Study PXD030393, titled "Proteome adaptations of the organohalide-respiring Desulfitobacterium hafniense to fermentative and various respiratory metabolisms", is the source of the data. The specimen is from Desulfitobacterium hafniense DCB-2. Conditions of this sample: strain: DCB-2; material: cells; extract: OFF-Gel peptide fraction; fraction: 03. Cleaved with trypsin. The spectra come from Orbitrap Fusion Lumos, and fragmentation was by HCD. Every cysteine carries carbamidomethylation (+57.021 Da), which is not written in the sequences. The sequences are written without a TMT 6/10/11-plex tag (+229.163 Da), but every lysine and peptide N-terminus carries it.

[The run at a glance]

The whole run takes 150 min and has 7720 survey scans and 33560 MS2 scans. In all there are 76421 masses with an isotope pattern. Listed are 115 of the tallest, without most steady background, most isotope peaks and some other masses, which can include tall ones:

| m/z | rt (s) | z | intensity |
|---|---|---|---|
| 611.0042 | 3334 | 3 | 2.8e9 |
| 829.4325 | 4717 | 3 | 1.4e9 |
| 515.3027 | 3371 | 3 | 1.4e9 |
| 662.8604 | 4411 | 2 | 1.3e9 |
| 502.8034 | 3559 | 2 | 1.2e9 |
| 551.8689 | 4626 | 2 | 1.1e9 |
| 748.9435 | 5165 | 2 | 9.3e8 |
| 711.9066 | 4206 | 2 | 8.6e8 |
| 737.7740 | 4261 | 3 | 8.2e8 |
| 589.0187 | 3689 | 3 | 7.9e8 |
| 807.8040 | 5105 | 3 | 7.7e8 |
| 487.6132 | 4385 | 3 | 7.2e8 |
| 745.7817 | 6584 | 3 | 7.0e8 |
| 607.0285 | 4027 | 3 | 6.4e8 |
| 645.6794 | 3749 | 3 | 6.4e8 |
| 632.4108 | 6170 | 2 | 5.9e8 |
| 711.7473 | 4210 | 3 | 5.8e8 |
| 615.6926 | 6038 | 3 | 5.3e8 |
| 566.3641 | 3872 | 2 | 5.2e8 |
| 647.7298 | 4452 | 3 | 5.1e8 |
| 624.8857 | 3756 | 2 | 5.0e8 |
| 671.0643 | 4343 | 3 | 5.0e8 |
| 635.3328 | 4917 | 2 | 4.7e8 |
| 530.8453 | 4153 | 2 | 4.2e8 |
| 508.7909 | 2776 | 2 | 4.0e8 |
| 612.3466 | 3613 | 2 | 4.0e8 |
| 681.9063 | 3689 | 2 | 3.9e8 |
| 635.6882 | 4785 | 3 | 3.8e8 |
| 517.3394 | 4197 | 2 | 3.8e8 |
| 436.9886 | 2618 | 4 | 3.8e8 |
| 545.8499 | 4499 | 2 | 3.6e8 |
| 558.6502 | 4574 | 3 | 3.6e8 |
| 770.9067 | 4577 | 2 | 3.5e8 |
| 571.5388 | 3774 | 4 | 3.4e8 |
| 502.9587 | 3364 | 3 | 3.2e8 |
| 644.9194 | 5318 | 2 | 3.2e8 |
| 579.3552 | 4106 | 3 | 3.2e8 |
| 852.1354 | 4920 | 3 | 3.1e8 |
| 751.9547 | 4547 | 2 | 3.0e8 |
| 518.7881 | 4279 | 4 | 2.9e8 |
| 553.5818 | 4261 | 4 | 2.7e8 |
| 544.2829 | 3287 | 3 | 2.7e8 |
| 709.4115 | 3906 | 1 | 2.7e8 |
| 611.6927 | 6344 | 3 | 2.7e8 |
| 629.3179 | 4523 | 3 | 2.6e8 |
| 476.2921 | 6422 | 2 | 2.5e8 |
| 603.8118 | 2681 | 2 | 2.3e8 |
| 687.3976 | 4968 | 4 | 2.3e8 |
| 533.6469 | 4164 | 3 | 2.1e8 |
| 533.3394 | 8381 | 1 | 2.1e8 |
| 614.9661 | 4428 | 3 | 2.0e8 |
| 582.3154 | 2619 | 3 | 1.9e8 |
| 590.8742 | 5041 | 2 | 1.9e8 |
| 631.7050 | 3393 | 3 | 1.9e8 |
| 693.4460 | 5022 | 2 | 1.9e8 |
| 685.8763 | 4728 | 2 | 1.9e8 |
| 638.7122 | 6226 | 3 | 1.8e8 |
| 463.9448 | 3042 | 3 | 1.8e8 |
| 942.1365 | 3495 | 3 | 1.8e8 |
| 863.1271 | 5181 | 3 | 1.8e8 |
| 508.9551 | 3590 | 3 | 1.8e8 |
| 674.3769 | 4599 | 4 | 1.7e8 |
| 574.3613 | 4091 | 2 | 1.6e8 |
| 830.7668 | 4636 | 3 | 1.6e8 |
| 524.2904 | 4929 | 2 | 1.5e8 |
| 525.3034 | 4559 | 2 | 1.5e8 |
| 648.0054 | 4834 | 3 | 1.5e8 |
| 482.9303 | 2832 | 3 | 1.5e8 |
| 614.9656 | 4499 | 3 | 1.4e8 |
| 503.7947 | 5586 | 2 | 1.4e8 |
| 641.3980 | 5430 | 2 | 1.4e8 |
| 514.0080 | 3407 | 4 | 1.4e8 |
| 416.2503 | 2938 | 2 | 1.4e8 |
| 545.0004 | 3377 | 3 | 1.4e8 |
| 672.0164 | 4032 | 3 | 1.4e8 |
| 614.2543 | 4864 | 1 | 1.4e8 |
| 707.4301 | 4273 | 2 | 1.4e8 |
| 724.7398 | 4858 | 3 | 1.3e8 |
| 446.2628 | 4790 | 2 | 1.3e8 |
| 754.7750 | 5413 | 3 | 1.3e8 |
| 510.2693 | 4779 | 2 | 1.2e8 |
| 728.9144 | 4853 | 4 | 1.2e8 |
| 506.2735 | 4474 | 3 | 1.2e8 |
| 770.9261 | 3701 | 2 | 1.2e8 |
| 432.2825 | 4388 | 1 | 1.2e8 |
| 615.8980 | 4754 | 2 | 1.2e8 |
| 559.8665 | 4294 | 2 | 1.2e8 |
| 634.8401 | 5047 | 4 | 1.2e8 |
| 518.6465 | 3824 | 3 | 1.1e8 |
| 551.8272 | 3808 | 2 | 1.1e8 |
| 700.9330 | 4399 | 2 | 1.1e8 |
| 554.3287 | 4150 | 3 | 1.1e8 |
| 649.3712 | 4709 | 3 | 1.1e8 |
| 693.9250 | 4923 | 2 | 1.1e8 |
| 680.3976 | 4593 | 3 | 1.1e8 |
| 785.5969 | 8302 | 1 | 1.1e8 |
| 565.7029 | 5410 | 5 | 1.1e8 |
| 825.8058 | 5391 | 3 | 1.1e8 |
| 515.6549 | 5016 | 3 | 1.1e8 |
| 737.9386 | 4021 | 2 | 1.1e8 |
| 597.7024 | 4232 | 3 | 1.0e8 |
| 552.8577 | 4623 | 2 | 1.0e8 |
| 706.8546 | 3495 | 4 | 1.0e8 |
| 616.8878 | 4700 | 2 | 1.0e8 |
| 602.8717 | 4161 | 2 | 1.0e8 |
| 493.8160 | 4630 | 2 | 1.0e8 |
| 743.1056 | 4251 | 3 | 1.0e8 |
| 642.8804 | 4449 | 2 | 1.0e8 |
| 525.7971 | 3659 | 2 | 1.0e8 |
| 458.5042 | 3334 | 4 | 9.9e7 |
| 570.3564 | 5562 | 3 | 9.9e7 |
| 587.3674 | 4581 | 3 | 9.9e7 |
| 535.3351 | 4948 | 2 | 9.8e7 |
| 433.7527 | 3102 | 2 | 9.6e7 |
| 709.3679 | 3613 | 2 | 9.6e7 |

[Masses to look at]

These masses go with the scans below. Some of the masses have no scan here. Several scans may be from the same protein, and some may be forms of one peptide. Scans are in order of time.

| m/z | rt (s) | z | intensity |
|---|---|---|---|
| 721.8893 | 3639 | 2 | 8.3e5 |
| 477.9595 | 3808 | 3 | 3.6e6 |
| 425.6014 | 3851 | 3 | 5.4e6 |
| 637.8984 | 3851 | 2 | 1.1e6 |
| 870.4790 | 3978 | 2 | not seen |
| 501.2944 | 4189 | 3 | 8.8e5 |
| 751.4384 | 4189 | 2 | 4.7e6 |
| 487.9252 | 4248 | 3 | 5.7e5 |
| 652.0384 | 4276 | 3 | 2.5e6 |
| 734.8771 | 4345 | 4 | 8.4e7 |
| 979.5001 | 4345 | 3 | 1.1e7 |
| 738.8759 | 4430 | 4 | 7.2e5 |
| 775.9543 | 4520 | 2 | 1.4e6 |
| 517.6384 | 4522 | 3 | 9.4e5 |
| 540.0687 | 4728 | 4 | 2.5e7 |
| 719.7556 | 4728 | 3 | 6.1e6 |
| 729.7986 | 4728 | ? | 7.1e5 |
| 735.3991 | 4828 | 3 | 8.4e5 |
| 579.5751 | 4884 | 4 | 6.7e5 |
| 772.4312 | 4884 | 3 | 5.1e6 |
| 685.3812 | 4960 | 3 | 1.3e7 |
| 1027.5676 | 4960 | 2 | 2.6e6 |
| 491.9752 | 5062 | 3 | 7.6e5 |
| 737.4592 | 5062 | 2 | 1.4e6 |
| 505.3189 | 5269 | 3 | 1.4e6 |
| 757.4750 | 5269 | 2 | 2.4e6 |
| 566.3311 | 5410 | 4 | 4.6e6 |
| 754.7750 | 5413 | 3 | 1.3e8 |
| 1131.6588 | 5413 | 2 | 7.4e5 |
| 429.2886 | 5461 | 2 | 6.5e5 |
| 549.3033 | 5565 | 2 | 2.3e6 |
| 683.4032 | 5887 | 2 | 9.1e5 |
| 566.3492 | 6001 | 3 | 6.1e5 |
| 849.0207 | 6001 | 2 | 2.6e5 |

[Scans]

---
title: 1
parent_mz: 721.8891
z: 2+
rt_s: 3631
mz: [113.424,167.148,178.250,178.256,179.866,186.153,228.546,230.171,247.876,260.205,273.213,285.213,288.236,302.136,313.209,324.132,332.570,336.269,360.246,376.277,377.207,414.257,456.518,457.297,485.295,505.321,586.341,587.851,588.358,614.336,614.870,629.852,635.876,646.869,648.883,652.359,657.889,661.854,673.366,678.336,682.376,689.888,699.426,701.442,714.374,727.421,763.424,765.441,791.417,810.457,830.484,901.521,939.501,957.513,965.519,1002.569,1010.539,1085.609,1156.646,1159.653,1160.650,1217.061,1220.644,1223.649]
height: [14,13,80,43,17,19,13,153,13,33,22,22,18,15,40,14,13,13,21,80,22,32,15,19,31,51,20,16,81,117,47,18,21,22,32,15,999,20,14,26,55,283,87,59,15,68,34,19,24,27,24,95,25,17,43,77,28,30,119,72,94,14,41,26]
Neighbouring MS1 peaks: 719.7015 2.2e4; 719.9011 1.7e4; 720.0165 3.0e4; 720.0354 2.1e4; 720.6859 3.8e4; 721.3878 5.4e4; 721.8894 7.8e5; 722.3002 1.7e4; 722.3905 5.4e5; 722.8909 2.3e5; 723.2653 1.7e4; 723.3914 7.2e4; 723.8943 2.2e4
Peptide: M(+15.99)TAEIM(+15.99)EK
Conf.: 90%
Source protein: UPF0342 protein DSY1594 (DSY1594, Q24X59)
Annotation:
  230.171 cleaved tag
  376.277 y1
  377.207 b1
  414.257 b2-CH4SO
  485.295 b3-CH4SO
  505.321 y2
  588.358 y3-CH4SO
  614.336 b4-CH4SO
  652.359 y3
  678.336 b4
  689.888 parent-CH4SO 2+
  701.442 y4-CH4SO
  727.421 b5-CH4SO
  763.424 a5
  765.441 y4
  791.417 b5
  830.484 y5-CH4SO
  901.521 y6-CH4SO
  965.519 y6
  1002.569 y7-CH4SO

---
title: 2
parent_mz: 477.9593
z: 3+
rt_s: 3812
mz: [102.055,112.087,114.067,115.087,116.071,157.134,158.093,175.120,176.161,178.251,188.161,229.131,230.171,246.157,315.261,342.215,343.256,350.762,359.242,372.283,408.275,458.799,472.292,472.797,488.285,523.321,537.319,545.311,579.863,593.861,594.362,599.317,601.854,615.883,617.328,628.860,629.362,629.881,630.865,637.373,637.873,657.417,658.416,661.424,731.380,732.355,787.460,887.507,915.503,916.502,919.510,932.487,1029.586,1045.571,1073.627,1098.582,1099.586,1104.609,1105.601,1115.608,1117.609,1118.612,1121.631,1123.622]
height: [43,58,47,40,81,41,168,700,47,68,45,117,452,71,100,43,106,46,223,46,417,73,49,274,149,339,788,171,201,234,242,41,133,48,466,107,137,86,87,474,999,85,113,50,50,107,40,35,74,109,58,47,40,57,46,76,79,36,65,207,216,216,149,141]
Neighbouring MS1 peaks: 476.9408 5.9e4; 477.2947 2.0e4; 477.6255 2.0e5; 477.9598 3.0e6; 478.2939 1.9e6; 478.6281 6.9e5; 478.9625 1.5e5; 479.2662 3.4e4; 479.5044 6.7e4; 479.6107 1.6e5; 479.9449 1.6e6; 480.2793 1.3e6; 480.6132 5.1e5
Peptide: IKDEELAR
Conf.: 99%
Source protein: Alkaline-shock protein (Dhaf_3506, B8FQ63)
Annotation:
  102.055 Imm-E
  112.087 Imm-R-NH3
  158.093 y1-NH3
  175.120 y1
  229.131 y2-NH3
  230.171 cleaved tag
  246.157 y2
  315.261 a1
  342.215 y3-NH3
  343.256 b1
  350.762 b2 2+
  359.242 y3
  408.275 b3 2+
  472.797 b4 2+
  488.285 y4
  537.319 b5 2+
  545.311 y7 2+
  593.861 b6 2+
  594.362 b6 2+ 13C
  599.317 y5-H2O
  617.328 y5
  731.380 internal-KDEE
  732.355 y6
  1073.627 b5

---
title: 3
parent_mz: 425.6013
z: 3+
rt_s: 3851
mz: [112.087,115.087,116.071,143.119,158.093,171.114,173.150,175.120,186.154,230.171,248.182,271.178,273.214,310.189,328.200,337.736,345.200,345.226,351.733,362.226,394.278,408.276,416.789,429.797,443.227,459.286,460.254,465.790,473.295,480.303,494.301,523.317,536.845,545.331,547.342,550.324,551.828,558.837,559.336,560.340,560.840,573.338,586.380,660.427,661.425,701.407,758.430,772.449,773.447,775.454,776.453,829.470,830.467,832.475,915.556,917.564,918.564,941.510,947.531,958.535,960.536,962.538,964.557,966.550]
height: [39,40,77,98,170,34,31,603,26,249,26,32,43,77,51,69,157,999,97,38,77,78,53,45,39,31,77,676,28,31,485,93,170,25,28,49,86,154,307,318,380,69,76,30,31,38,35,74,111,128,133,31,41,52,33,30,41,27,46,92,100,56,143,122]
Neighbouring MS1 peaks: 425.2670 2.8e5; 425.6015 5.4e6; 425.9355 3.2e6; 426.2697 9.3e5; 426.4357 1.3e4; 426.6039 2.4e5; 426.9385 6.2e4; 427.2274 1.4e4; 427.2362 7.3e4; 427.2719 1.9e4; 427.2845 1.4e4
Peptide: DKLDGIR
Conf.: 99%
Source protein: Uncharacterized protein (Dhaf_0837, B8FX14)
Annotation:
  112.087 Imm-R-NH3
  143.119 internal-GI-CO
  158.093 y1-NH3
  171.114 internal-GI
  175.120 y1
  230.171 cleaved tag
  271.178 y2-NH3
  328.200 y3-NH3
  345.200 b1
  345.226 y3
  351.733 b2 2+
  408.276 b3 2+
  443.227 y4-NH3
  460.254 y4
  465.790 b4 2+
  494.301 b5 2+
  573.338 y5
  586.380 internal-KLD

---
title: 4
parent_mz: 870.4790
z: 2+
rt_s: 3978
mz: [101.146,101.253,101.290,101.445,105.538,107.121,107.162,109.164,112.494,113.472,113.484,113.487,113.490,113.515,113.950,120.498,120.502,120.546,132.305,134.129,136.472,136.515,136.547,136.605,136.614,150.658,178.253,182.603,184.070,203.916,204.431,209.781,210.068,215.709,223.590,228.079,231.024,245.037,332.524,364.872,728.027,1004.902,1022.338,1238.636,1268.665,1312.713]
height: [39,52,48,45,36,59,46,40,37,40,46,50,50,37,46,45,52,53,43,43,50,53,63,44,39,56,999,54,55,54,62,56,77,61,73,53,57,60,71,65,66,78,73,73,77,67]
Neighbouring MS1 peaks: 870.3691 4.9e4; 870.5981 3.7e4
Peptide: no reliable match

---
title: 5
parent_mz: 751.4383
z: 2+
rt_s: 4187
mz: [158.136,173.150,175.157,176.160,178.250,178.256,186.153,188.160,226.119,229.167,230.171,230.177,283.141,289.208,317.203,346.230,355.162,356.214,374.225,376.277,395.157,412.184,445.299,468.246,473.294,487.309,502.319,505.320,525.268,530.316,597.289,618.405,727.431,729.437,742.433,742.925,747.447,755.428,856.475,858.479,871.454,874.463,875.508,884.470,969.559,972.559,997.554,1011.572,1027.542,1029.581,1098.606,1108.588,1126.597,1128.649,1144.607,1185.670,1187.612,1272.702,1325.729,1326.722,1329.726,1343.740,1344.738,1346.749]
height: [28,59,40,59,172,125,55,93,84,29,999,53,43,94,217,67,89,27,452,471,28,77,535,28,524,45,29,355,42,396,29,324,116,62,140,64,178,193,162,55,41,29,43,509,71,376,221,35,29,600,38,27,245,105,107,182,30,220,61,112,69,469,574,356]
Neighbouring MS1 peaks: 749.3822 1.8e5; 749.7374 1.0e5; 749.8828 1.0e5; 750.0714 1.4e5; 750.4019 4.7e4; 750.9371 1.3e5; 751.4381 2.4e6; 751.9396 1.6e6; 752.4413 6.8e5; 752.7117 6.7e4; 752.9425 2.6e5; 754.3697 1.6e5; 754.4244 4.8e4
Peptide: SGVGPQEIEK
Conf.: 99%
Source protein: Acriflavin resistance protein (Dhaf_4520, B8FWM3)
Annotation:
  226.119 internal-PQ
  230.171 cleaved tag
  283.141 internal-GPQ
  289.208 a1
  317.203 b1
  346.230 a2
  355.162 internal-PQE
  356.214 b2-H2O
  374.225 b2
  376.277 y1
  412.184 internal-GPQE
  445.299 a3
  468.246 internal-PQEI
  473.294 b3
  487.309 y2-H2O
  502.319 a4
  505.320 y2
  530.316 b4
  597.289 internal-PQEIE
  618.405 y3
  727.431 a6
  729.437 y4-H2O
  742.433 parent-H2O 2+
  742.925 parent-NH3 2+
  747.447 y4
  755.428 b6
  856.475 a7
  858.479 y5-NH3
  875.508 y5
  884.470 b7
  969.559 a8
  972.559 y6
  997.554 b8
  1011.572 y7-H2O
  1029.581 y7
  1098.606 a9
  1108.588 b9-H2O
  1126.597 b9
  1128.649 y8
  1185.670 y9

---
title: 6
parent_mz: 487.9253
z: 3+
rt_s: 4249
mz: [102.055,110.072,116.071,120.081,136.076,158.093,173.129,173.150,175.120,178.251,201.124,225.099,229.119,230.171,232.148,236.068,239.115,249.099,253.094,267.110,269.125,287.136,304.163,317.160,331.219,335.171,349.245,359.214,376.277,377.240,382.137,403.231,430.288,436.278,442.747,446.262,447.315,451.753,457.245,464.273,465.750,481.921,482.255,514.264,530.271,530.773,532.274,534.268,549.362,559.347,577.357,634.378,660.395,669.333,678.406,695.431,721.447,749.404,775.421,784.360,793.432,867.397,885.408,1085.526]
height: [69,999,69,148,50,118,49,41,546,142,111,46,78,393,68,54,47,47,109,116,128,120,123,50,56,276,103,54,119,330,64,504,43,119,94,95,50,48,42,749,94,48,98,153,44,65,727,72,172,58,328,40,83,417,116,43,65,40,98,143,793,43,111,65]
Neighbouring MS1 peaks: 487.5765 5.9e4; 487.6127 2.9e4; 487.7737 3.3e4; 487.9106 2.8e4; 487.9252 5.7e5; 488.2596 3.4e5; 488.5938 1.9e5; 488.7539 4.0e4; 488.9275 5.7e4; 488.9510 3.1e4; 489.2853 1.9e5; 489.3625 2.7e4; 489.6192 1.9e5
Peptide: FSLTDHEVER
Conf.: 99%
Source protein: Peptidase M24 (Dhaf_2629, B8FVE6)
Annotation:
  102.055 Imm-E
  110.072 Imm-H
  120.081 Imm-F
  158.093 y1-NH3
  173.129 internal-SL-CO
  175.120 y1
  201.124 internal-SL
  225.099 internal-DH-CO
  229.119 internal-EV
  230.171 cleaved tag
  239.115 internal-HE-CO
  249.099 internal-HE-H2O
  253.094 internal-DH
  267.110 internal-HE
  287.136 y2-NH3
  304.163 y2
  335.171 y5 2+
  349.245 a1
  377.240 b1
  382.137 internal-DHE
  403.231 y3
  436.278 a2
  446.262 b2-H2O
  464.273 b2
  465.750 b6 2+
  481.921 parent-H2O 3+
  514.264 y4-H2O
  530.271 b7 2+
  532.274 y4
  549.362 a3
  559.347 b3-H2O
  577.357 b3
  660.395 b4-H2O
  669.333 y5
  678.406 b4
  775.421 b5-H2O
  784.360 y6
  793.432 b5
  867.397 y7-H2O
  885.408 y7
  1085.526 y9

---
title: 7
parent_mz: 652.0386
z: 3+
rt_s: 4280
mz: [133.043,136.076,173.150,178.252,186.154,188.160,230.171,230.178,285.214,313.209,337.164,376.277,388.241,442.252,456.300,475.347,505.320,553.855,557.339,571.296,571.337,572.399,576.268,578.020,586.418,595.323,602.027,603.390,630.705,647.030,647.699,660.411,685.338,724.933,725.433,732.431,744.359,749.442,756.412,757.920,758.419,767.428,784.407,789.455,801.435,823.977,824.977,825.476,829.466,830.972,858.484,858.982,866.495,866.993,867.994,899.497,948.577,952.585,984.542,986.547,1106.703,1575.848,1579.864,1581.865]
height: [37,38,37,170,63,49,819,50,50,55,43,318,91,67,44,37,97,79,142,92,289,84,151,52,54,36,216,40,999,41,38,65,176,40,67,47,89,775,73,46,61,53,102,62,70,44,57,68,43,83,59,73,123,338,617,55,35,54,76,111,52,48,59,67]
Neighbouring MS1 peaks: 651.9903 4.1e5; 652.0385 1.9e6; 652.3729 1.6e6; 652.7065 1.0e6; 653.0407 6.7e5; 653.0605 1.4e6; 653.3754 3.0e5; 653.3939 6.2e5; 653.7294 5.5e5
Peptide: M(+15.99)EQ(+0.98)NVKPFEK
Conf.: 85%
Next best: M(+15.99)EQN(+0.98)VKPFEK - 15%
Same sequence; the site is what is uncertain.
Source protein: Uncharacterized protein (Dhaf_0837, B8FX14)
Annotation for the leading candidate:
  230.171 cleaved tag
  376.277 y1
  442.252 b2-CH4SO
  505.320 y2
  553.855 y5 2+
  571.296 b3-CH4SO
  603.390 y6 2+
  630.705 parent-CH4SO 3+
  660.411 y7 2+
  685.338 b4-CH4SO
  724.933 y8 2+
  725.433 y8 2+ 13C
  749.442 y4
  784.407 b5-CH4SO
  789.455 y9 2+
  1106.703 y5

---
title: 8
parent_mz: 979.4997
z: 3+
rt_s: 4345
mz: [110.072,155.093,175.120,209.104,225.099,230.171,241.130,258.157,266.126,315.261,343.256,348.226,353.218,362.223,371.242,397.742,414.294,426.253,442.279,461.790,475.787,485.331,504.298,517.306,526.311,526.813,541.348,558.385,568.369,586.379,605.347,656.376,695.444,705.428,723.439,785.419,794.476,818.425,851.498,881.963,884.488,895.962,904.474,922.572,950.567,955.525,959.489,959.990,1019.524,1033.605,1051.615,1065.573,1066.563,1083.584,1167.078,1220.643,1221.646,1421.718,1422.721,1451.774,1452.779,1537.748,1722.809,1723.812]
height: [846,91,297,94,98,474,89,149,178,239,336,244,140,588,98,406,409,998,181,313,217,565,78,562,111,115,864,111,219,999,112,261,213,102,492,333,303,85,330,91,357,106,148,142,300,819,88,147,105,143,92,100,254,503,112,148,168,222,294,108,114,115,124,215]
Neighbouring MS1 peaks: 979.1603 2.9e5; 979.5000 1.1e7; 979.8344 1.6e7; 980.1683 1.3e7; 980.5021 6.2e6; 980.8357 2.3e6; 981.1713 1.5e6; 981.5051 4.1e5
Peptide: IAATHAGVTVGEDGGSHQAVEDVAIM(+15.99)R
Conf.: 99%
Source protein: Transketolase central region (Dhaf_4744, B8FYY7)
Annotation:
  110.072 Imm-H
  175.120 y1
  209.104 internal-HA
  225.099 internal-SH
  230.171 cleaved tag
  258.157 y2-CH4SO
  266.126 internal-HQ
  315.261 a1
  343.256 b1
  353.218 b5-H2O 2+
  362.223 b5 2+
  371.242 y3-CH4SO
  397.742 b6 2+
  414.294 b2
  426.253 b7 2+
  442.279 y4-CH4SO
  475.787 b8 2+
  485.331 b3
  517.306 b9-H2O 2+
  526.311 b9 2+
  526.813 b9 2+ 13C
  541.348 y5-CH4SO
  558.385 a4
  568.369 b4-H2O
  586.379 b4
  605.347 y5
  656.376 y6-CH4SO
  695.444 a5
  705.428 b5-H2O
  723.439 b5
  785.419 y7-CH4SO
  794.476 b6
  851.498 b7
  884.488 y8-CH4SO
  922.572 a8
  950.567 b8
  955.525 y9-CH4SO
  959.489 b18 2+
  959.990 b18 2+ 13C
  1019.524 y9
  1033.605 b9-H2O
  1051.615 b9
  1083.584 y10-CH4SO
  1220.643 y11-CH4SO
  1221.646 y11-CH4SO 13C
  1421.718 y14-CH4SO
  1422.721 y14-CH4SO 13C
  1451.774 b13
  1452.779 b13 13C
  1722.809 y17-CH4SO
  1723.812 y17-CH4SO 13C

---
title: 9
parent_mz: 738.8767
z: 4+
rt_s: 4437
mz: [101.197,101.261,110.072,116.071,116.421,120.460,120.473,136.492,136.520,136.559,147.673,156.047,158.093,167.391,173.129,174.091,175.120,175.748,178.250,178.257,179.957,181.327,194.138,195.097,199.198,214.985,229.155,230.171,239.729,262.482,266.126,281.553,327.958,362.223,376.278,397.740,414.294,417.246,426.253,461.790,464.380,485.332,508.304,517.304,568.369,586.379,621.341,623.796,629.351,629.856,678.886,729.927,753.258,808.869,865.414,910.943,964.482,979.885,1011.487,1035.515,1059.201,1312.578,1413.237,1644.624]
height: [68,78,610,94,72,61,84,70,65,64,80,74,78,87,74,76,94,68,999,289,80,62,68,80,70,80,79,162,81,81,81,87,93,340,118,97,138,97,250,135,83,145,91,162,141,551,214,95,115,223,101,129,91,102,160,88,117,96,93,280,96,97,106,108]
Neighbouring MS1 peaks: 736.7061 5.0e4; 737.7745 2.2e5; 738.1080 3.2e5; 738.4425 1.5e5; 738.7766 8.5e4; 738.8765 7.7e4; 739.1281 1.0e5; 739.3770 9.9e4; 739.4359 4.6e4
Peptide: IAATHAGVTVGEDGGSHQAVEDVAIM(+31.99)R
Conf.: 35%
Source protein: Transketolase central region (Dhaf_4744, B8FYY7), if the peptide is right
Annotation:
  110.072 Imm-H
  158.093 y1-NH3
  175.120 y1
  230.171 cleaved tag
  266.126 internal-HAG
  362.223 b5 2+
  397.740 b6 2+
  414.294 b2
  417.246 b7-H2O 2+
  426.253 b7 2+
  485.332 b3
  517.304 b9-H2O 2+
  568.369 b4-H2O
  586.379 b4
  621.341 y5
  808.869 y15 2+
  865.414 y7
  964.482 y8
  1035.515 y9

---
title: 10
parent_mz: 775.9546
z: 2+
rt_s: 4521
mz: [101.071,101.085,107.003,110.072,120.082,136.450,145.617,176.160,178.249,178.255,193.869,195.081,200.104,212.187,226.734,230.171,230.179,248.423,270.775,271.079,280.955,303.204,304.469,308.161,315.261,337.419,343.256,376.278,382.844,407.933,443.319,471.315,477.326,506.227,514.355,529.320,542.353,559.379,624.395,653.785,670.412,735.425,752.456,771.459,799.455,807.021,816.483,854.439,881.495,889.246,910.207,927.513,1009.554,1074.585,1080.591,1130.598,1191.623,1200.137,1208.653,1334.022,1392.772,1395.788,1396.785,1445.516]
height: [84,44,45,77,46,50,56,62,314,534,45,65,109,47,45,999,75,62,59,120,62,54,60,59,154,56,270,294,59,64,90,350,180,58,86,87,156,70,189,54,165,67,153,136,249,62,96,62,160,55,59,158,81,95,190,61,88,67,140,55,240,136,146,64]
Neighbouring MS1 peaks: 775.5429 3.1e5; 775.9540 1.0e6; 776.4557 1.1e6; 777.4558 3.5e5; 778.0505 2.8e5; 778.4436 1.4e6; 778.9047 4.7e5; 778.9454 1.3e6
Peptide: LQAQEQFTK
Conf.: 99%
Source protein: UPF0342 protein DSY1594 (DSY1594, Q24X59)
Annotation:
  101.071 Imm-Q
  120.082 Imm-F
  200.104 internal-QA
  230.171 cleaved tag
  315.261 a1
  343.256 b1
  376.278 y1
  443.319 a2
  471.315 b2
  477.326 y2
  506.227 internal-EQFT
  514.355 a3
  542.353 b3
  624.395 y3
  670.412 b4
  735.425 y4-NH3
  752.456 y4
  771.459 a5
  799.455 b5
  881.495 y5
  927.513 b6
  1009.554 y6
  1074.585 b7
  1080.591 y7
  1191.623 y8-NH3
  1208.653 y8

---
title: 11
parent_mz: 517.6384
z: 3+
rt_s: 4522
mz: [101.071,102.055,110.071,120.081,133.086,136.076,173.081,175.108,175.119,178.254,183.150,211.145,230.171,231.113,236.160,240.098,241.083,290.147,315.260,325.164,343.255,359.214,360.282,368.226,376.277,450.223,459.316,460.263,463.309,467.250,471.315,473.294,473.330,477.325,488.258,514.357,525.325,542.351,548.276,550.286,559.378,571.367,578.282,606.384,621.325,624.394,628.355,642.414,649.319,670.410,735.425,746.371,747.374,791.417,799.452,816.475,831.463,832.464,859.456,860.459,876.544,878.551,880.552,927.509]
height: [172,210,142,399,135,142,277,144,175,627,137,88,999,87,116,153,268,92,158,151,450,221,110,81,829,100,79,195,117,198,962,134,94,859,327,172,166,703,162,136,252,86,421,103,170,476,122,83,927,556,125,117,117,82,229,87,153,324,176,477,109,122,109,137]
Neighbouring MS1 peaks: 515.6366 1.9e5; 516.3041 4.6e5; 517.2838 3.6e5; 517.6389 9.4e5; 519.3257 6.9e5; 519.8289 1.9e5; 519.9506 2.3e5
The same neutral mass as scan 10, in a different charge state and at about the same time. Shared peaks include that scan's b2, b3, b4, b5, b6, y1, y2 and y3.
Peptide: LQAQEQFTK
Conf.: 99%
Source protein: UPF0342 protein DSY1594 (DSY1594, Q24X59)
Annotation:
  101.071 Imm-Q
  102.055 Imm-E
  120.081 Imm-F
  230.171 cleaved tag
  315.260 a1
  343.255 b1
  376.277 y1
  459.316 y2-H2O
  471.315 b2
  477.325 y2
  514.357 a3
  525.325 b3-NH3
  542.351 b3
  606.384 y3-H2O
  624.394 y3
  642.414 a4
  670.410 b4
  735.425 y4-NH3
  799.452 b5
  927.509 b6

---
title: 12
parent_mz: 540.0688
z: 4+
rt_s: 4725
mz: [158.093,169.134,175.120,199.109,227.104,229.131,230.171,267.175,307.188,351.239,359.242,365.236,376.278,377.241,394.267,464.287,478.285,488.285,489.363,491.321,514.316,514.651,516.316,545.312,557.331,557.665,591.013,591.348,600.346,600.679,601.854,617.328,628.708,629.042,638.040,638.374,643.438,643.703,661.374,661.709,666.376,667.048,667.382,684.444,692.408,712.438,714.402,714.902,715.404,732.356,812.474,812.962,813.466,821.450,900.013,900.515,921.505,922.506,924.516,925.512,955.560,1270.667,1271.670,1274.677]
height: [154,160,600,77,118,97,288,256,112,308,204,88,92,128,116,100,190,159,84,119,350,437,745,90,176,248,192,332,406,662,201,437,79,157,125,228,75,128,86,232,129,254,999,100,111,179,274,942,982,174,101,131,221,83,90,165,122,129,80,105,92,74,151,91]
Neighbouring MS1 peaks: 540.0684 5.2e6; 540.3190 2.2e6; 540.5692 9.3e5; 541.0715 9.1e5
Compared with scan 2, this peptide measures about 725.39 Da heavier. The peaks in common include that scan's y1, y3, y4, y5, y6 and y7 2+. Shifted by that mass, divided by the ion's charge: scan 2's b5 2+ to 900.013 (b11 2+ here).
Peptide: FRPVPEIKDEELAR
Conf.: 99%
Source protein: Alkaline-shock protein (Dhaf_3506, B8FQ63)
Annotation:
  158.093 y1-NH3
  175.120 y1
  199.109 internal-PE-CO
  227.104 internal-PE
  229.131 y2-NH3
  230.171 cleaved tag
  267.175 b2 2+
  307.188 b3-NH3 2+
  359.242 y3
  365.236 b4 2+
  377.241 b1
  478.285 b6 2+
  488.285 y4
  514.316 b9 3+
  514.651 b9 3+ 13C
  516.316 b2-NH3
  545.312 y7 2+
  557.331 b10 3+
  557.665 b10 3+ 13C
  600.346 b11 3+
  600.679 b11 3+ 13C
  601.854 y8 2+
  617.328 y5
  638.040 b12 3+
  638.374 b12 3+ 13C
  666.376 y9 2+
  712.438 b4-NH3
  714.902 y10 2+
  715.404 y10 2+ 13C
  732.356 y6
  812.474 internal-PEIKD
  812.962 y12 2+
  813.466 y12 2+ 13C
  900.013 b11 2+
  900.515 b11 2+ 13C
  955.560 b6

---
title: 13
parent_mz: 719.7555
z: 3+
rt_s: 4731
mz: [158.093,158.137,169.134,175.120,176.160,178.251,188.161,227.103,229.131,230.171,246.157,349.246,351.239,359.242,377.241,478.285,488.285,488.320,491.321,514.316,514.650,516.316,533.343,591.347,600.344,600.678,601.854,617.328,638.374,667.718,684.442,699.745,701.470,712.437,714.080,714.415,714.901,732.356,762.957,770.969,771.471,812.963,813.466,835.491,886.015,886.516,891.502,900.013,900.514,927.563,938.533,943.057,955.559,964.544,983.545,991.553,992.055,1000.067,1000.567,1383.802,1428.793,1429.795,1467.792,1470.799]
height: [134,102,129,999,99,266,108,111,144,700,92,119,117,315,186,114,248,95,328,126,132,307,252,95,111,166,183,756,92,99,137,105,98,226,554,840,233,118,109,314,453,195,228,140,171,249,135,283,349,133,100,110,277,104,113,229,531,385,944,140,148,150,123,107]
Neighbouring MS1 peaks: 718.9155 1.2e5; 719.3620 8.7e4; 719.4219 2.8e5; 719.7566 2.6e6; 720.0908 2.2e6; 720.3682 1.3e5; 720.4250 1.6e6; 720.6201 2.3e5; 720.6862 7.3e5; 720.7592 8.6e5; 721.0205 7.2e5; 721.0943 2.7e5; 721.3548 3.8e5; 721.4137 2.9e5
Same neutral mass as scan 12, in a different charge state and at about the same time. The peaks in common include that scan's y1, y3, y4, y5, y6, y8 2+, y10 2+ and y12 2+.
Peptide: FRPVPEIKDEELAR
Conf.: 99%
Source protein: Alkaline-shock protein (Dhaf_3506, B8FQ63)
Annotation:
  158.093 y1-NH3
  175.120 y1
  227.103 internal-PE
  229.131 y2-NH3
  230.171 cleaved tag
  246.157 y2
  349.246 a1
  359.242 y3
  377.241 b1
  478.285 b6 2+
  488.285 y4
  516.316 b2-NH3
  533.343 b2
  601.854 y8 2+
  617.328 y5
  712.437 b4-NH3
  714.080 parent-NH3 3+
  714.415 parent-NH3 3+ 13C
  714.901 y10 2+
  732.356 y6
  770.969 b9 2+
  771.471 b9 2+ 13C
  812.963 y12 2+
  813.466 y12 2+ 13C
  835.491 b10 2+
  891.502 b11-NH3 2+
  900.013 b11 2+
  900.514 b11 2+ 13C
  927.563 a6
  938.533 b6-NH3
  955.559 b6
  1428.793 y10
  1429.795 y10 13C

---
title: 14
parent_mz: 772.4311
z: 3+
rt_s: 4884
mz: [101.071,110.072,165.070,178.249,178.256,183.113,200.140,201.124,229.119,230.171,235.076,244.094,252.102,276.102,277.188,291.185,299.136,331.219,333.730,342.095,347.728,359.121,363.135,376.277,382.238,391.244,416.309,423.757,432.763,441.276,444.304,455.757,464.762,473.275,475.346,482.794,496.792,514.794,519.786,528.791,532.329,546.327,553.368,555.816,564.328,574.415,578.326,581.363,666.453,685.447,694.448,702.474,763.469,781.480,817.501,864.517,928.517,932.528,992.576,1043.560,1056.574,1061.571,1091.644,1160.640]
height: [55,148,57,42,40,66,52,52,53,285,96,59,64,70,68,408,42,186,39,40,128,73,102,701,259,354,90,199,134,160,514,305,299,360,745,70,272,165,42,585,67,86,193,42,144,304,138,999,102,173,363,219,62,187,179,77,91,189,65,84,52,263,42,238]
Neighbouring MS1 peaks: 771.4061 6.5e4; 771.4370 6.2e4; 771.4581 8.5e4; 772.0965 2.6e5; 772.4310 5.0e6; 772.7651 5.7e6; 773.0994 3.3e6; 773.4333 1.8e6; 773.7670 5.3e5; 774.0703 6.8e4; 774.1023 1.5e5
Peptide: TIHISM(+15.99)QVVEDDQVVK
Conf.: 99%
Source protein: Large ribosomal subunit protein bL25 (rplY, B8FW28)
Annotation:
  101.071 Imm-Q
  110.072 Imm-H
  183.113 internal-IS-H2O
  201.124 internal-IS
  229.119 internal-VE
  230.171 cleaved tag
  235.076 internal-SM(+15.99)
  244.094 internal-DQ
  276.102 internal-M(+15.99)Q
  291.185 b3 2+
  331.219 b1
  347.728 b4 2+
  359.121 internal-DDQ
  363.135 internal-SM(+15.99)Q
  376.277 y1
  382.238 b5-H2O 2+
  391.244 b5 2+
  416.309 a2
  444.304 b2
  455.757 b6-H2O 2+
  464.762 b6 2+
  475.346 y2
  519.786 b7-H2O 2+
  528.791 b7 2+
  553.368 a3
  574.415 y3
  578.326 b8 2+
  581.363 b3
  666.453 a4
  685.447 y4-NH3
  694.448 b4
  702.474 y4
  763.469 b5-H2O
  781.480 b5
  817.501 y5
  864.517 b6-CH4SO
  928.517 b6
  932.528 y6
  992.576 b7-CH4SO
  1043.560 y7-H2O
  1056.574 b7
  1061.571 y7
  1091.644 b8-CH4SO
  1160.640 y8

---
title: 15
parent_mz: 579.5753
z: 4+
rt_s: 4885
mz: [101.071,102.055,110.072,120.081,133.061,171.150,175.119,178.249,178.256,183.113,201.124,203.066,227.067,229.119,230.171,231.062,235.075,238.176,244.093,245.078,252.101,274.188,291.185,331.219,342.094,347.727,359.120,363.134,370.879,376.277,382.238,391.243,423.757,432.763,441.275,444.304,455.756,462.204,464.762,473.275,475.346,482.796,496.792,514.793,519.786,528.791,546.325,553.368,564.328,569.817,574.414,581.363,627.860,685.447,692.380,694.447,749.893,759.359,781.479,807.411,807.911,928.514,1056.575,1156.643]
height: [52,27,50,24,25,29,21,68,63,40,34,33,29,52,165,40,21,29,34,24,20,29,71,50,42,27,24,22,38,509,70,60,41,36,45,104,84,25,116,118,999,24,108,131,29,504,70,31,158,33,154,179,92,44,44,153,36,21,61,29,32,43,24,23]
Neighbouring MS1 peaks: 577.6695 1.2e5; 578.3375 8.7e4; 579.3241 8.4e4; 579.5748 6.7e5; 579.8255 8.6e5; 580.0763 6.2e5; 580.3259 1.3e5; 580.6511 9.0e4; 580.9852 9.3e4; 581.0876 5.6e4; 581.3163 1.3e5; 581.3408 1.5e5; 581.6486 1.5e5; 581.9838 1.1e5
The same neutral mass as scan 14, at another charge and at about the same time. Shared peaks include scan 14's b5 2+, b6, b6 2+, b7, b7 2+, y1, y2 and y3.
Peptide: TIHISM(+15.99)QVVEDDQVVK
Conf.: 99%
Source protein: Large ribosomal subunit protein bL25 (rplY, B8FW28)
Annotation:
  101.071 Imm-Q
  102.055 Imm-E
  110.072 Imm-H
  183.113 internal-IS-H2O
  201.124 internal-IS
  203.066 internal-DD-CO
  227.067 internal-ED-H2O
  229.119 internal-VE
  230.171 cleaved tag
  231.062 internal-DD
  235.075 internal-SM(+15.99)
  238.176 y2 2+
  244.093 internal-DQ
  245.078 internal-ED
  291.185 b3 2+
  331.219 b1
  347.727 b4 2+
  359.120 internal-DDQ
  363.134 internal-SM(+15.99)Q
  376.277 y1
  382.238 b5-H2O 2+
  391.243 b5 2+
  444.304 b2
  455.756 b6-H2O 2+
  462.204 internal-SM(+15.99)QV
  464.762 b6 2+
  475.346 y2
  519.786 b7-H2O 2+
  528.791 b7 2+
  553.368 a3
  569.817 b8-NH3 2+
  574.414 y3
  581.363 b3
  627.860 b9 2+
  685.447 y4-NH3
  692.380 b10 2+
  694.447 b4
  749.893 b11 2+
  781.479 b5
  807.411 b12 2+
  807.911 b12 2+ 13C
  928.514 b6
  1056.575 b7

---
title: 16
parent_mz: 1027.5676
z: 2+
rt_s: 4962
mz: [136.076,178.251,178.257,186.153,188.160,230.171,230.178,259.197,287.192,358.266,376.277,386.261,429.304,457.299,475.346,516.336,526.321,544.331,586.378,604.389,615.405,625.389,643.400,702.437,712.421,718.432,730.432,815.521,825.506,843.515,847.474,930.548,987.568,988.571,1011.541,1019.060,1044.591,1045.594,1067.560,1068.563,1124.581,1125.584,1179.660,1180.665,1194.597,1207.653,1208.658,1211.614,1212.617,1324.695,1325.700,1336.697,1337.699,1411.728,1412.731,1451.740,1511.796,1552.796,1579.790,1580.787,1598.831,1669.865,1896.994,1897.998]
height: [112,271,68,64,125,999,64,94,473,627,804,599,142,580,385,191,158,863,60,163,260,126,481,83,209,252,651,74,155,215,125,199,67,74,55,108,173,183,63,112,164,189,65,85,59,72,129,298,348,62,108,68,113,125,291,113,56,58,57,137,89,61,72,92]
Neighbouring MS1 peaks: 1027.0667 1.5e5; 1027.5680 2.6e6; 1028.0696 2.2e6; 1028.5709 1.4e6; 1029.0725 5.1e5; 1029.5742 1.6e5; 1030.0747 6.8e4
Peptide: GVASVSISGGYENEVK
Conf.: 99%
Source protein: Acriflavin resistance protein (Dhaf_4520, B8FWM3)
Annotation:
  136.076 Imm-Y
  230.171 cleaved tag
  259.197 a1
  287.192 b1
  358.266 a2
  376.277 y1
  386.261 b2
  429.304 a3
  457.299 b3
  475.346 y2
  516.336 a4
  526.321 b4-H2O
  544.331 b4
  586.378 y3-H2O
  604.389 y3
  615.405 a5
  625.389 b5-H2O
  643.400 b5
  702.437 a6
  712.421 b6-H2O
  718.432 y4
  730.432 b6
  815.521 a7
  825.506 b7-H2O
  843.515 b7
  847.474 y5
  930.548 b8
  987.568 b9
  988.571 b9 13C
  1019.060 parent-NH3 2+
  1044.591 b10
  1045.594 b10 13C
  1067.560 y7
  1124.581 y8
  1125.584 y8 13C
  1179.660 a11
  1180.665 a11 13C
  1194.597 y9-NH3
  1207.653 b11
  1211.614 y9
  1212.617 y9 13C
  1324.695 y10
  1336.697 b12
  1411.728 y11
  1579.790 b14

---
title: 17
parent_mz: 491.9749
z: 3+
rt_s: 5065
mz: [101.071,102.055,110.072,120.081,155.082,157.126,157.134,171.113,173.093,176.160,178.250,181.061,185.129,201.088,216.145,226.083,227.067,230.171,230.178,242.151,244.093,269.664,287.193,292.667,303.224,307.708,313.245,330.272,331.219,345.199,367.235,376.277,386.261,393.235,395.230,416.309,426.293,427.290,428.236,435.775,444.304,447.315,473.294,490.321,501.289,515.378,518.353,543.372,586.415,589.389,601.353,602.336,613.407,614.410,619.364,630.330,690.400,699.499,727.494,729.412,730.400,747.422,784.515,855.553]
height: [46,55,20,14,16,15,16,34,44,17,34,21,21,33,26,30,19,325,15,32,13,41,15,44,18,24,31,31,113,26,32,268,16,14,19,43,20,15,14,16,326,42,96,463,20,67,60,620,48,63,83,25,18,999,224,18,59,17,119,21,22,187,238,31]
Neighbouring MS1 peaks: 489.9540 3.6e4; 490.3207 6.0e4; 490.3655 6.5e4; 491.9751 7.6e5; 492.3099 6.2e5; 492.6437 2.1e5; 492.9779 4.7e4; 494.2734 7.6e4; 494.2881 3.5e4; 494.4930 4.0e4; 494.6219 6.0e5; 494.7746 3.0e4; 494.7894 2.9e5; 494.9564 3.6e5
Peptide: TLVALGAENK
Conf.: 99%
Source protein: Transketolase central region (Dhaf_4744, B8FYY7)
Annotation:
  102.055 Imm-E
  157.134 internal-AL-CO
  171.113 internal-VA
  173.093 internal-AE-CO
  185.129 internal-AL
  201.088 internal-AE
  226.083 internal-EN-H2O
  230.171 cleaved tag
  242.151 internal-ALG
  244.093 internal-EN
  303.224 a1
  331.219 b1
  376.277 y1
  416.309 a2
  426.293 b2-H2O
  444.304 b2
  473.294 y2-NH3
  490.321 y2
  515.378 a3
  543.372 b3
  586.415 a4
  601.353 y3-H2O
  602.336 y3-NH3
  614.410 b4
  619.364 y3
  690.400 y4
  699.499 a5
  727.494 b5
  729.412 y5-H2O
  730.400 y5-NH3
  747.422 y5
  784.515 b6
  855.553 b7

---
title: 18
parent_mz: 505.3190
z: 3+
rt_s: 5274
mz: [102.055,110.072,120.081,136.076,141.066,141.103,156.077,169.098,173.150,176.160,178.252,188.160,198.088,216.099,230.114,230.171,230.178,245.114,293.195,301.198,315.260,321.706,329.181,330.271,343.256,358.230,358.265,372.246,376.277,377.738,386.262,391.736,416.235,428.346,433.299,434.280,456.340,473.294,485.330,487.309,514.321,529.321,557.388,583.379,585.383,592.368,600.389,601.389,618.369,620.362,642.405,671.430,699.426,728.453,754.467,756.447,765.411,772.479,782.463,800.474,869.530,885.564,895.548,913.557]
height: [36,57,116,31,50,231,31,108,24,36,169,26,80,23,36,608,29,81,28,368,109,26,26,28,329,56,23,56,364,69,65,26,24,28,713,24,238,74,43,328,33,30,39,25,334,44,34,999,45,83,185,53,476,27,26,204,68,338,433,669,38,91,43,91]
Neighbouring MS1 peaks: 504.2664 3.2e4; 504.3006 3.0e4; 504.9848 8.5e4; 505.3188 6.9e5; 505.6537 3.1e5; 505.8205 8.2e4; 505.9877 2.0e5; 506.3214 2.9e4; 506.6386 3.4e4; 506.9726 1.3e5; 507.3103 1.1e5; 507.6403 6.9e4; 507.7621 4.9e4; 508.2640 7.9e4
Peptide: ILEGGTLPAGK
Conf.: 99%
Source protein: CheC domain protein (Dhaf_2263, B8FST3)
Annotation:
  102.055 Imm-E
  141.103 internal-PA-CO
  169.098 internal-PA
  198.088 internal-GGT-H2O
  216.099 internal-GGT
  230.171 cleaved tag
  301.198 y4 2+
  315.260 a1
  329.181 internal-GGTL
  343.256 b1
  358.265 y1-H2O
  376.277 y1
  428.346 a2
  433.299 y2
  456.340 b2
  487.309 y3-NH3
  557.388 a3
  583.379 y4-H2O
  585.383 b3
  601.389 y4
  642.405 b4
  671.430 a5
  699.426 b5
  772.479 a6
  782.463 b6-H2O
  800.474 b6
  885.564 a7
  895.548 b7-H2O
  913.557 b7

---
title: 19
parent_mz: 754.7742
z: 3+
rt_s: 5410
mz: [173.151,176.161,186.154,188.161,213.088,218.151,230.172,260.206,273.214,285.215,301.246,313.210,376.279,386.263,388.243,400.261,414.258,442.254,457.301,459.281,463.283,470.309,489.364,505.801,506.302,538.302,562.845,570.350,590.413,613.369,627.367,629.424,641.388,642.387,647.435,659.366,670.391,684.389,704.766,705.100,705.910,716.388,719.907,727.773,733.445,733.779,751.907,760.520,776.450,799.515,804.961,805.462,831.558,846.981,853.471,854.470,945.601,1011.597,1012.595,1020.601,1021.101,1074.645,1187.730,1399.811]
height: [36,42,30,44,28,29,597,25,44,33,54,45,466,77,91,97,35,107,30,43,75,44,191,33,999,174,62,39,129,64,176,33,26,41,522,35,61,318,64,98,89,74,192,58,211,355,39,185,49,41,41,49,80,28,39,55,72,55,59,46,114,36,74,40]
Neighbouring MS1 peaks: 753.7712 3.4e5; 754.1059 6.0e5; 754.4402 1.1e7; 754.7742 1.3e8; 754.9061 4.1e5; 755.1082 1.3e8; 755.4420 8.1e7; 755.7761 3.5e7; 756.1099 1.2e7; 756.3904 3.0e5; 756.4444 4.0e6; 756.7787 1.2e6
Peptide: M(+15.99)EKPDIENALGTIK
Conf.: 99%
Source protein: Alkaline-shock protein (Dhaf_3506, B8FQ63)
Annotation:
  230.172 cleaved tag
  376.279 y1
  442.254 b2-CH4SO
  489.364 y2
  538.302 b5 2+
  570.350 internal-KPD
  590.413 y3
  629.424 y4-H2O
  647.435 y4
  659.366 b7 2+
  716.388 b8 2+
  733.445 parent-CH4SO 3+
  733.779 parent-CH4SO 3+ 13C
  751.907 b9 2+
  760.520 y5
  799.515 b3-CH4SO
  831.558 y6
  945.601 y7
  1011.597 b5-CH4SO
  1012.595 b5-CH4SO 13C
  1074.645 y8
  1187.730 y9
  1399.811 y11

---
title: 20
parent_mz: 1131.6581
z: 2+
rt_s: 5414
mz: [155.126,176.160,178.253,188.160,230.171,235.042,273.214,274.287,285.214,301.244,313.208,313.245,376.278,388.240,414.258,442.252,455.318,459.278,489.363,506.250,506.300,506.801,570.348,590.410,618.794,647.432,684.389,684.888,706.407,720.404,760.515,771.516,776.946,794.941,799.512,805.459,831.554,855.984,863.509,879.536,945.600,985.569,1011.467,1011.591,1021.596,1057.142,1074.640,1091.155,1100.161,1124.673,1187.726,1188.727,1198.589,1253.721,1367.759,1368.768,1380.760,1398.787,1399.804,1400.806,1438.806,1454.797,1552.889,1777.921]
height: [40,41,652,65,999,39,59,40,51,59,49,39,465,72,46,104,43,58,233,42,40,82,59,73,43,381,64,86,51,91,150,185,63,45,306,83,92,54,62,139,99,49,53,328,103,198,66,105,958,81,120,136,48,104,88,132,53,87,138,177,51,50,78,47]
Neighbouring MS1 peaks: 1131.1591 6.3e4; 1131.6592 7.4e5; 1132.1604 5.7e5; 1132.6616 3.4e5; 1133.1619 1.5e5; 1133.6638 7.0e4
Same neutral mass as scan 19, in a different charge state and at about the same time. Recurring here: that scan's y3, y4, y5, y6, y7, y8, y9 and y11.
Peptide: M(+15.99)EKPDIENALGTIK
Conf.: 99%
Source protein: Alkaline-shock protein (Dhaf_3506, B8FQ63)
Annotation:
  230.171 cleaved tag
  376.278 y1
  442.252 b2-CH4SO
  489.363 y2
  506.250 b2
  570.348 internal-KPD
  590.410 y3
  647.432 y4
  760.515 y5
  799.512 b3-CH4SO
  831.554 y6
  863.509 b3
  945.600 y7
  1011.591 b5-CH4SO
  1074.640 y8
  1124.673 b6-CH4SO
  1187.726 y9
  1188.727 y9 13C
  1253.721 b7-CH4SO
  1367.759 b8-CH4SO
  1368.768 b8-CH4SO 13C
  1399.804 y11
  1400.806 y11 13C
  1438.806 b9-CH4SO

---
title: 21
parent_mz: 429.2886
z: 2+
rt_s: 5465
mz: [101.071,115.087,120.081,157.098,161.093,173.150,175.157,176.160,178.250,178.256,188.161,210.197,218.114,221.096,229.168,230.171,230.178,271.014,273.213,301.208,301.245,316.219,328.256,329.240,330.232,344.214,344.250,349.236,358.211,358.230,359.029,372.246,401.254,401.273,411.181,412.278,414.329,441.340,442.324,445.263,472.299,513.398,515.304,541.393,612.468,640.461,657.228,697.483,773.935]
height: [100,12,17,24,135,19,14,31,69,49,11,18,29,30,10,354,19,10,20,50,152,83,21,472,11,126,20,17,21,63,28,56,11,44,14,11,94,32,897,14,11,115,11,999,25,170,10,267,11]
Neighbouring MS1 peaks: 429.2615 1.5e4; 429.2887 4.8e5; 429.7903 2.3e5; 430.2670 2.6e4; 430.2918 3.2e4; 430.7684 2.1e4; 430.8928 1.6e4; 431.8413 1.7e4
Peptide: unknown

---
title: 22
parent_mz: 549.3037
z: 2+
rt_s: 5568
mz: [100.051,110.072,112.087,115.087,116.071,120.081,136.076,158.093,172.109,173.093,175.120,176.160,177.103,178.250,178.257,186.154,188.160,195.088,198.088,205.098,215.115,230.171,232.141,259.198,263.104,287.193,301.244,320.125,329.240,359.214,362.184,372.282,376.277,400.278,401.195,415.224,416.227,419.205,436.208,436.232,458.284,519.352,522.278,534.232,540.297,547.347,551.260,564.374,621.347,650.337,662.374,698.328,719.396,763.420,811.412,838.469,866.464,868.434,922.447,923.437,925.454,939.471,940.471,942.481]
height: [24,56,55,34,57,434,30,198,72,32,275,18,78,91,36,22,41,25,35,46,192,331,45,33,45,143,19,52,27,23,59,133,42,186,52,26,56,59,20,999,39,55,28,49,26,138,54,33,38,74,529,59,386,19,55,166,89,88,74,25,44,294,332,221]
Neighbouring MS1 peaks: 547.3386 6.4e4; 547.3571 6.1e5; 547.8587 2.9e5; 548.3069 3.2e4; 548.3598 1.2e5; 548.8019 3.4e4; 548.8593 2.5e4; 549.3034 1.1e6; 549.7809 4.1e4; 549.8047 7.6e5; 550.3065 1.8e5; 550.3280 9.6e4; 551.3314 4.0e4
Peptide: GLFDGFGR
Conf.: 99%
Source protein: Acriflavin resistance protein (Dhaf_4520, B8FWM3)
Annotation:
  112.087 Imm-R-NH3
  120.081 Imm-F
  158.093 y1-NH3
  175.120 y1
  177.103 internal-GF-CO
  205.098 internal-GF
  215.115 y2-NH3
  230.171 cleaved tag
  232.141 y2
  259.198 a1
  263.104 internal-FD
  287.193 b1
  320.125 internal-FDG
  362.184 y3-NH3
  372.282 a2
  400.278 b2
  419.205 y4-NH3
  436.232 y4
  519.352 a3
  534.232 y5-NH3
  540.297 parent-H2O 2+
  547.347 b3
  551.260 y5
  662.374 b4
  698.328 y6
  719.396 b5
  811.412 y7
  838.469 a6
  866.464 b6

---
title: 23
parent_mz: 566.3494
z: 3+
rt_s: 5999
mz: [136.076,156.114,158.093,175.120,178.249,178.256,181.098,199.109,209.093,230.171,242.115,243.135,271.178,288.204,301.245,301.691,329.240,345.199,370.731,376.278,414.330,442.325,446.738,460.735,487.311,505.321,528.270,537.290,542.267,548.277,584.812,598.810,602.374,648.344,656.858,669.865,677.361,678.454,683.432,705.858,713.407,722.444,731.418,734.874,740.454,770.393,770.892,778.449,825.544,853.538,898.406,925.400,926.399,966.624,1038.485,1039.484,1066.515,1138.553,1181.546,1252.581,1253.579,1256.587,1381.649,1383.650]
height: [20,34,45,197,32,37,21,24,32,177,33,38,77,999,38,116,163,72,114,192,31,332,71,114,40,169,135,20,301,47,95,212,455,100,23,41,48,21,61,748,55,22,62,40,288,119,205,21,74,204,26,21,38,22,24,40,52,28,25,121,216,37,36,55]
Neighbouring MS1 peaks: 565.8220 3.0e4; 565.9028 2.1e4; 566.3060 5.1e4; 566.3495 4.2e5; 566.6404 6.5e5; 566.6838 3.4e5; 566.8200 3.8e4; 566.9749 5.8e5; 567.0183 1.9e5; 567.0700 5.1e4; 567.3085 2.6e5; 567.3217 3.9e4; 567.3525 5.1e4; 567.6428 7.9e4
Peptide: VPVIATVADPEK
Conf.: 90%
Source protein: LPXTG-motif cell wall anchor domain protein (Dhaf_4303, B8FUN8)
Annotation:
  230.171 cleaved tag
  301.245 a1
  301.691 y3 2+
  329.240 b1
  376.278 y1
  487.311 y2-H2O
  505.321 y2
  602.374 y3

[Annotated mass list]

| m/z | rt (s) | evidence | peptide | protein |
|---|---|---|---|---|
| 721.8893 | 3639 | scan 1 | M(+15.99)TAEIM(+15.99)EK | DSY1594 |
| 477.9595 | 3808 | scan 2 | IKDEELAR | Alkaline-shock protein (B8FQ63) |
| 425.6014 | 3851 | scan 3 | DKLDGIR | Uncharacterized protein (B8FX14) |
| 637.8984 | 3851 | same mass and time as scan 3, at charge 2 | DKLDGIR | Uncharacterized protein (B8FX14) |
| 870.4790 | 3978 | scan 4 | unlabelled | - |
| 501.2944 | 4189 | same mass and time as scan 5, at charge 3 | SGVGPQEIEK | Acriflavin resistance protein (B8FWM3) |
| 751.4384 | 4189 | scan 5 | SGVGPQEIEK | Acriflavin resistance protein (B8FWM3) |
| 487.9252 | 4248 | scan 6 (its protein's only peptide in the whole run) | FSLTDHEVER | Peptidase M24 (B8FVE6) (rests on one peptide) |
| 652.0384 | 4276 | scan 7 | M(+15.99)EQ(+0.98)NVKPFEK (site uncertain) | Uncharacterized protein (B8FX14) |
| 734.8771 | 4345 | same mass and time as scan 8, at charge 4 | IAATHAGVTVGEDGGSHQAVEDVAIM(+15.99)R | Transketolase central region (B8FYY7) |
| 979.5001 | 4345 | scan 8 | IAATHAGVTVGEDGGSHQAVEDVAIM(+15.99)R | Transketolase central region (B8FYY7) |
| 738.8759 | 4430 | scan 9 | IAATHAGVTVGEDGGSHQAVEDVAIM(+31.99)R (only a guess) | Transketolase central region (B8FYY7), if the peptide is right |
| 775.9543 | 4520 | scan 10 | LQAQEQFTK | DSY1594 |
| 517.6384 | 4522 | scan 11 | LQAQEQFTK | DSY1594 |
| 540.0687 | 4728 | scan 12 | FRPVPEIKDEELAR | Alkaline-shock protein (B8FQ63) |
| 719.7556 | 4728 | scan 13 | FRPVPEIKDEELAR | Alkaline-shock protein (B8FQ63) |
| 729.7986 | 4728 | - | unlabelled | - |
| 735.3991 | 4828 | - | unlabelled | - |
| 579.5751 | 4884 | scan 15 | TIHISM(+15.99)QVVEDDQVVK | rplY |
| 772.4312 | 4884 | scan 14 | TIHISM(+15.99)QVVEDDQVVK | rplY |
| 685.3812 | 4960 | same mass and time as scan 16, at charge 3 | GVASVSISGGYENEVK | Acriflavin resistance protein (B8FWM3) |
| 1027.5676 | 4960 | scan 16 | GVASVSISGGYENEVK | Acriflavin resistance protein (B8FWM3) |
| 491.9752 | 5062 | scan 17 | TLVALGAENK | Transketolase central region (B8FYY7) |
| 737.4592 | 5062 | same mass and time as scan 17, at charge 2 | TLVALGAENK | Transketolase central region (B8FYY7) |
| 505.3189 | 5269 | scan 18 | ILEGGTLPAGK | CheC domain protein (B8FST3) |
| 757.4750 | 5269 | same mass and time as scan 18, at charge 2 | ILEGGTLPAGK | CheC domain protein (B8FST3) |
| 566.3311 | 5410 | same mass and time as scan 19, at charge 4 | M(+15.99)EKPDIENALGTIK | Alkaline-shock protein (B8FQ63) |
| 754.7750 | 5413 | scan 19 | M(+15.99)EKPDIENALGTIK | Alkaline-shock protein (B8FQ63) |
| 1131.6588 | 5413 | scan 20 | M(+15.99)EKPDIENALGTIK | Alkaline-shock protein (B8FQ63) |
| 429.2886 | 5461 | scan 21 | unlabelled | - |
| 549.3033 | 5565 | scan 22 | GLFDGFGR | Acriflavin resistance protein (B8FWM3) |
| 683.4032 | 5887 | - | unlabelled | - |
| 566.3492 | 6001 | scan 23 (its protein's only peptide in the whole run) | VPVIATVADPEK | LPXTG-motif cell wall anchor domain protein (B8FUN8) (rests on one peptide) |
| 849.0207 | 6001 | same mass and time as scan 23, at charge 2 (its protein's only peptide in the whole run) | VPVIATVADPEK | LPXTG-motif cell wall anchor domain protein (B8FUN8) (rests on one peptide) |

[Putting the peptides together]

- Scans 1, 10 and 11: 2 peptides of UPF0342 protein DSY1594 (DSY1594, Q24X59). These scans cover residues 1-8 and 87-95 of its 131 residues.
- Scans 2, 12, 13, 19 and 20: 3 peptides of Alkaline-shock protein (Dhaf_3506, B8FQ63). These scans cover residues 1-14 and 117-130 of its 132 residues.
- Scans 3 and 7: 2 peptides of Uncharacterized protein (Dhaf_0837, B8FX14). These scans cover residues 1-10 and 206-212 of its 234 residues.
- Scans 5, 16 and 22: 3 peptides of Acriflavin resistance protein (Dhaf_4520, B8FWM3). These scans cover residues 52-61, 170-185 and 502-509 of its 1043 residues.
- Scans 8 and 17: 2 peptides of Transketolase central region (Dhaf_4744, B8FYY7). These scans cover residues 13-22 and 102-128 of its 311 residues. Scan 9 may belong here too.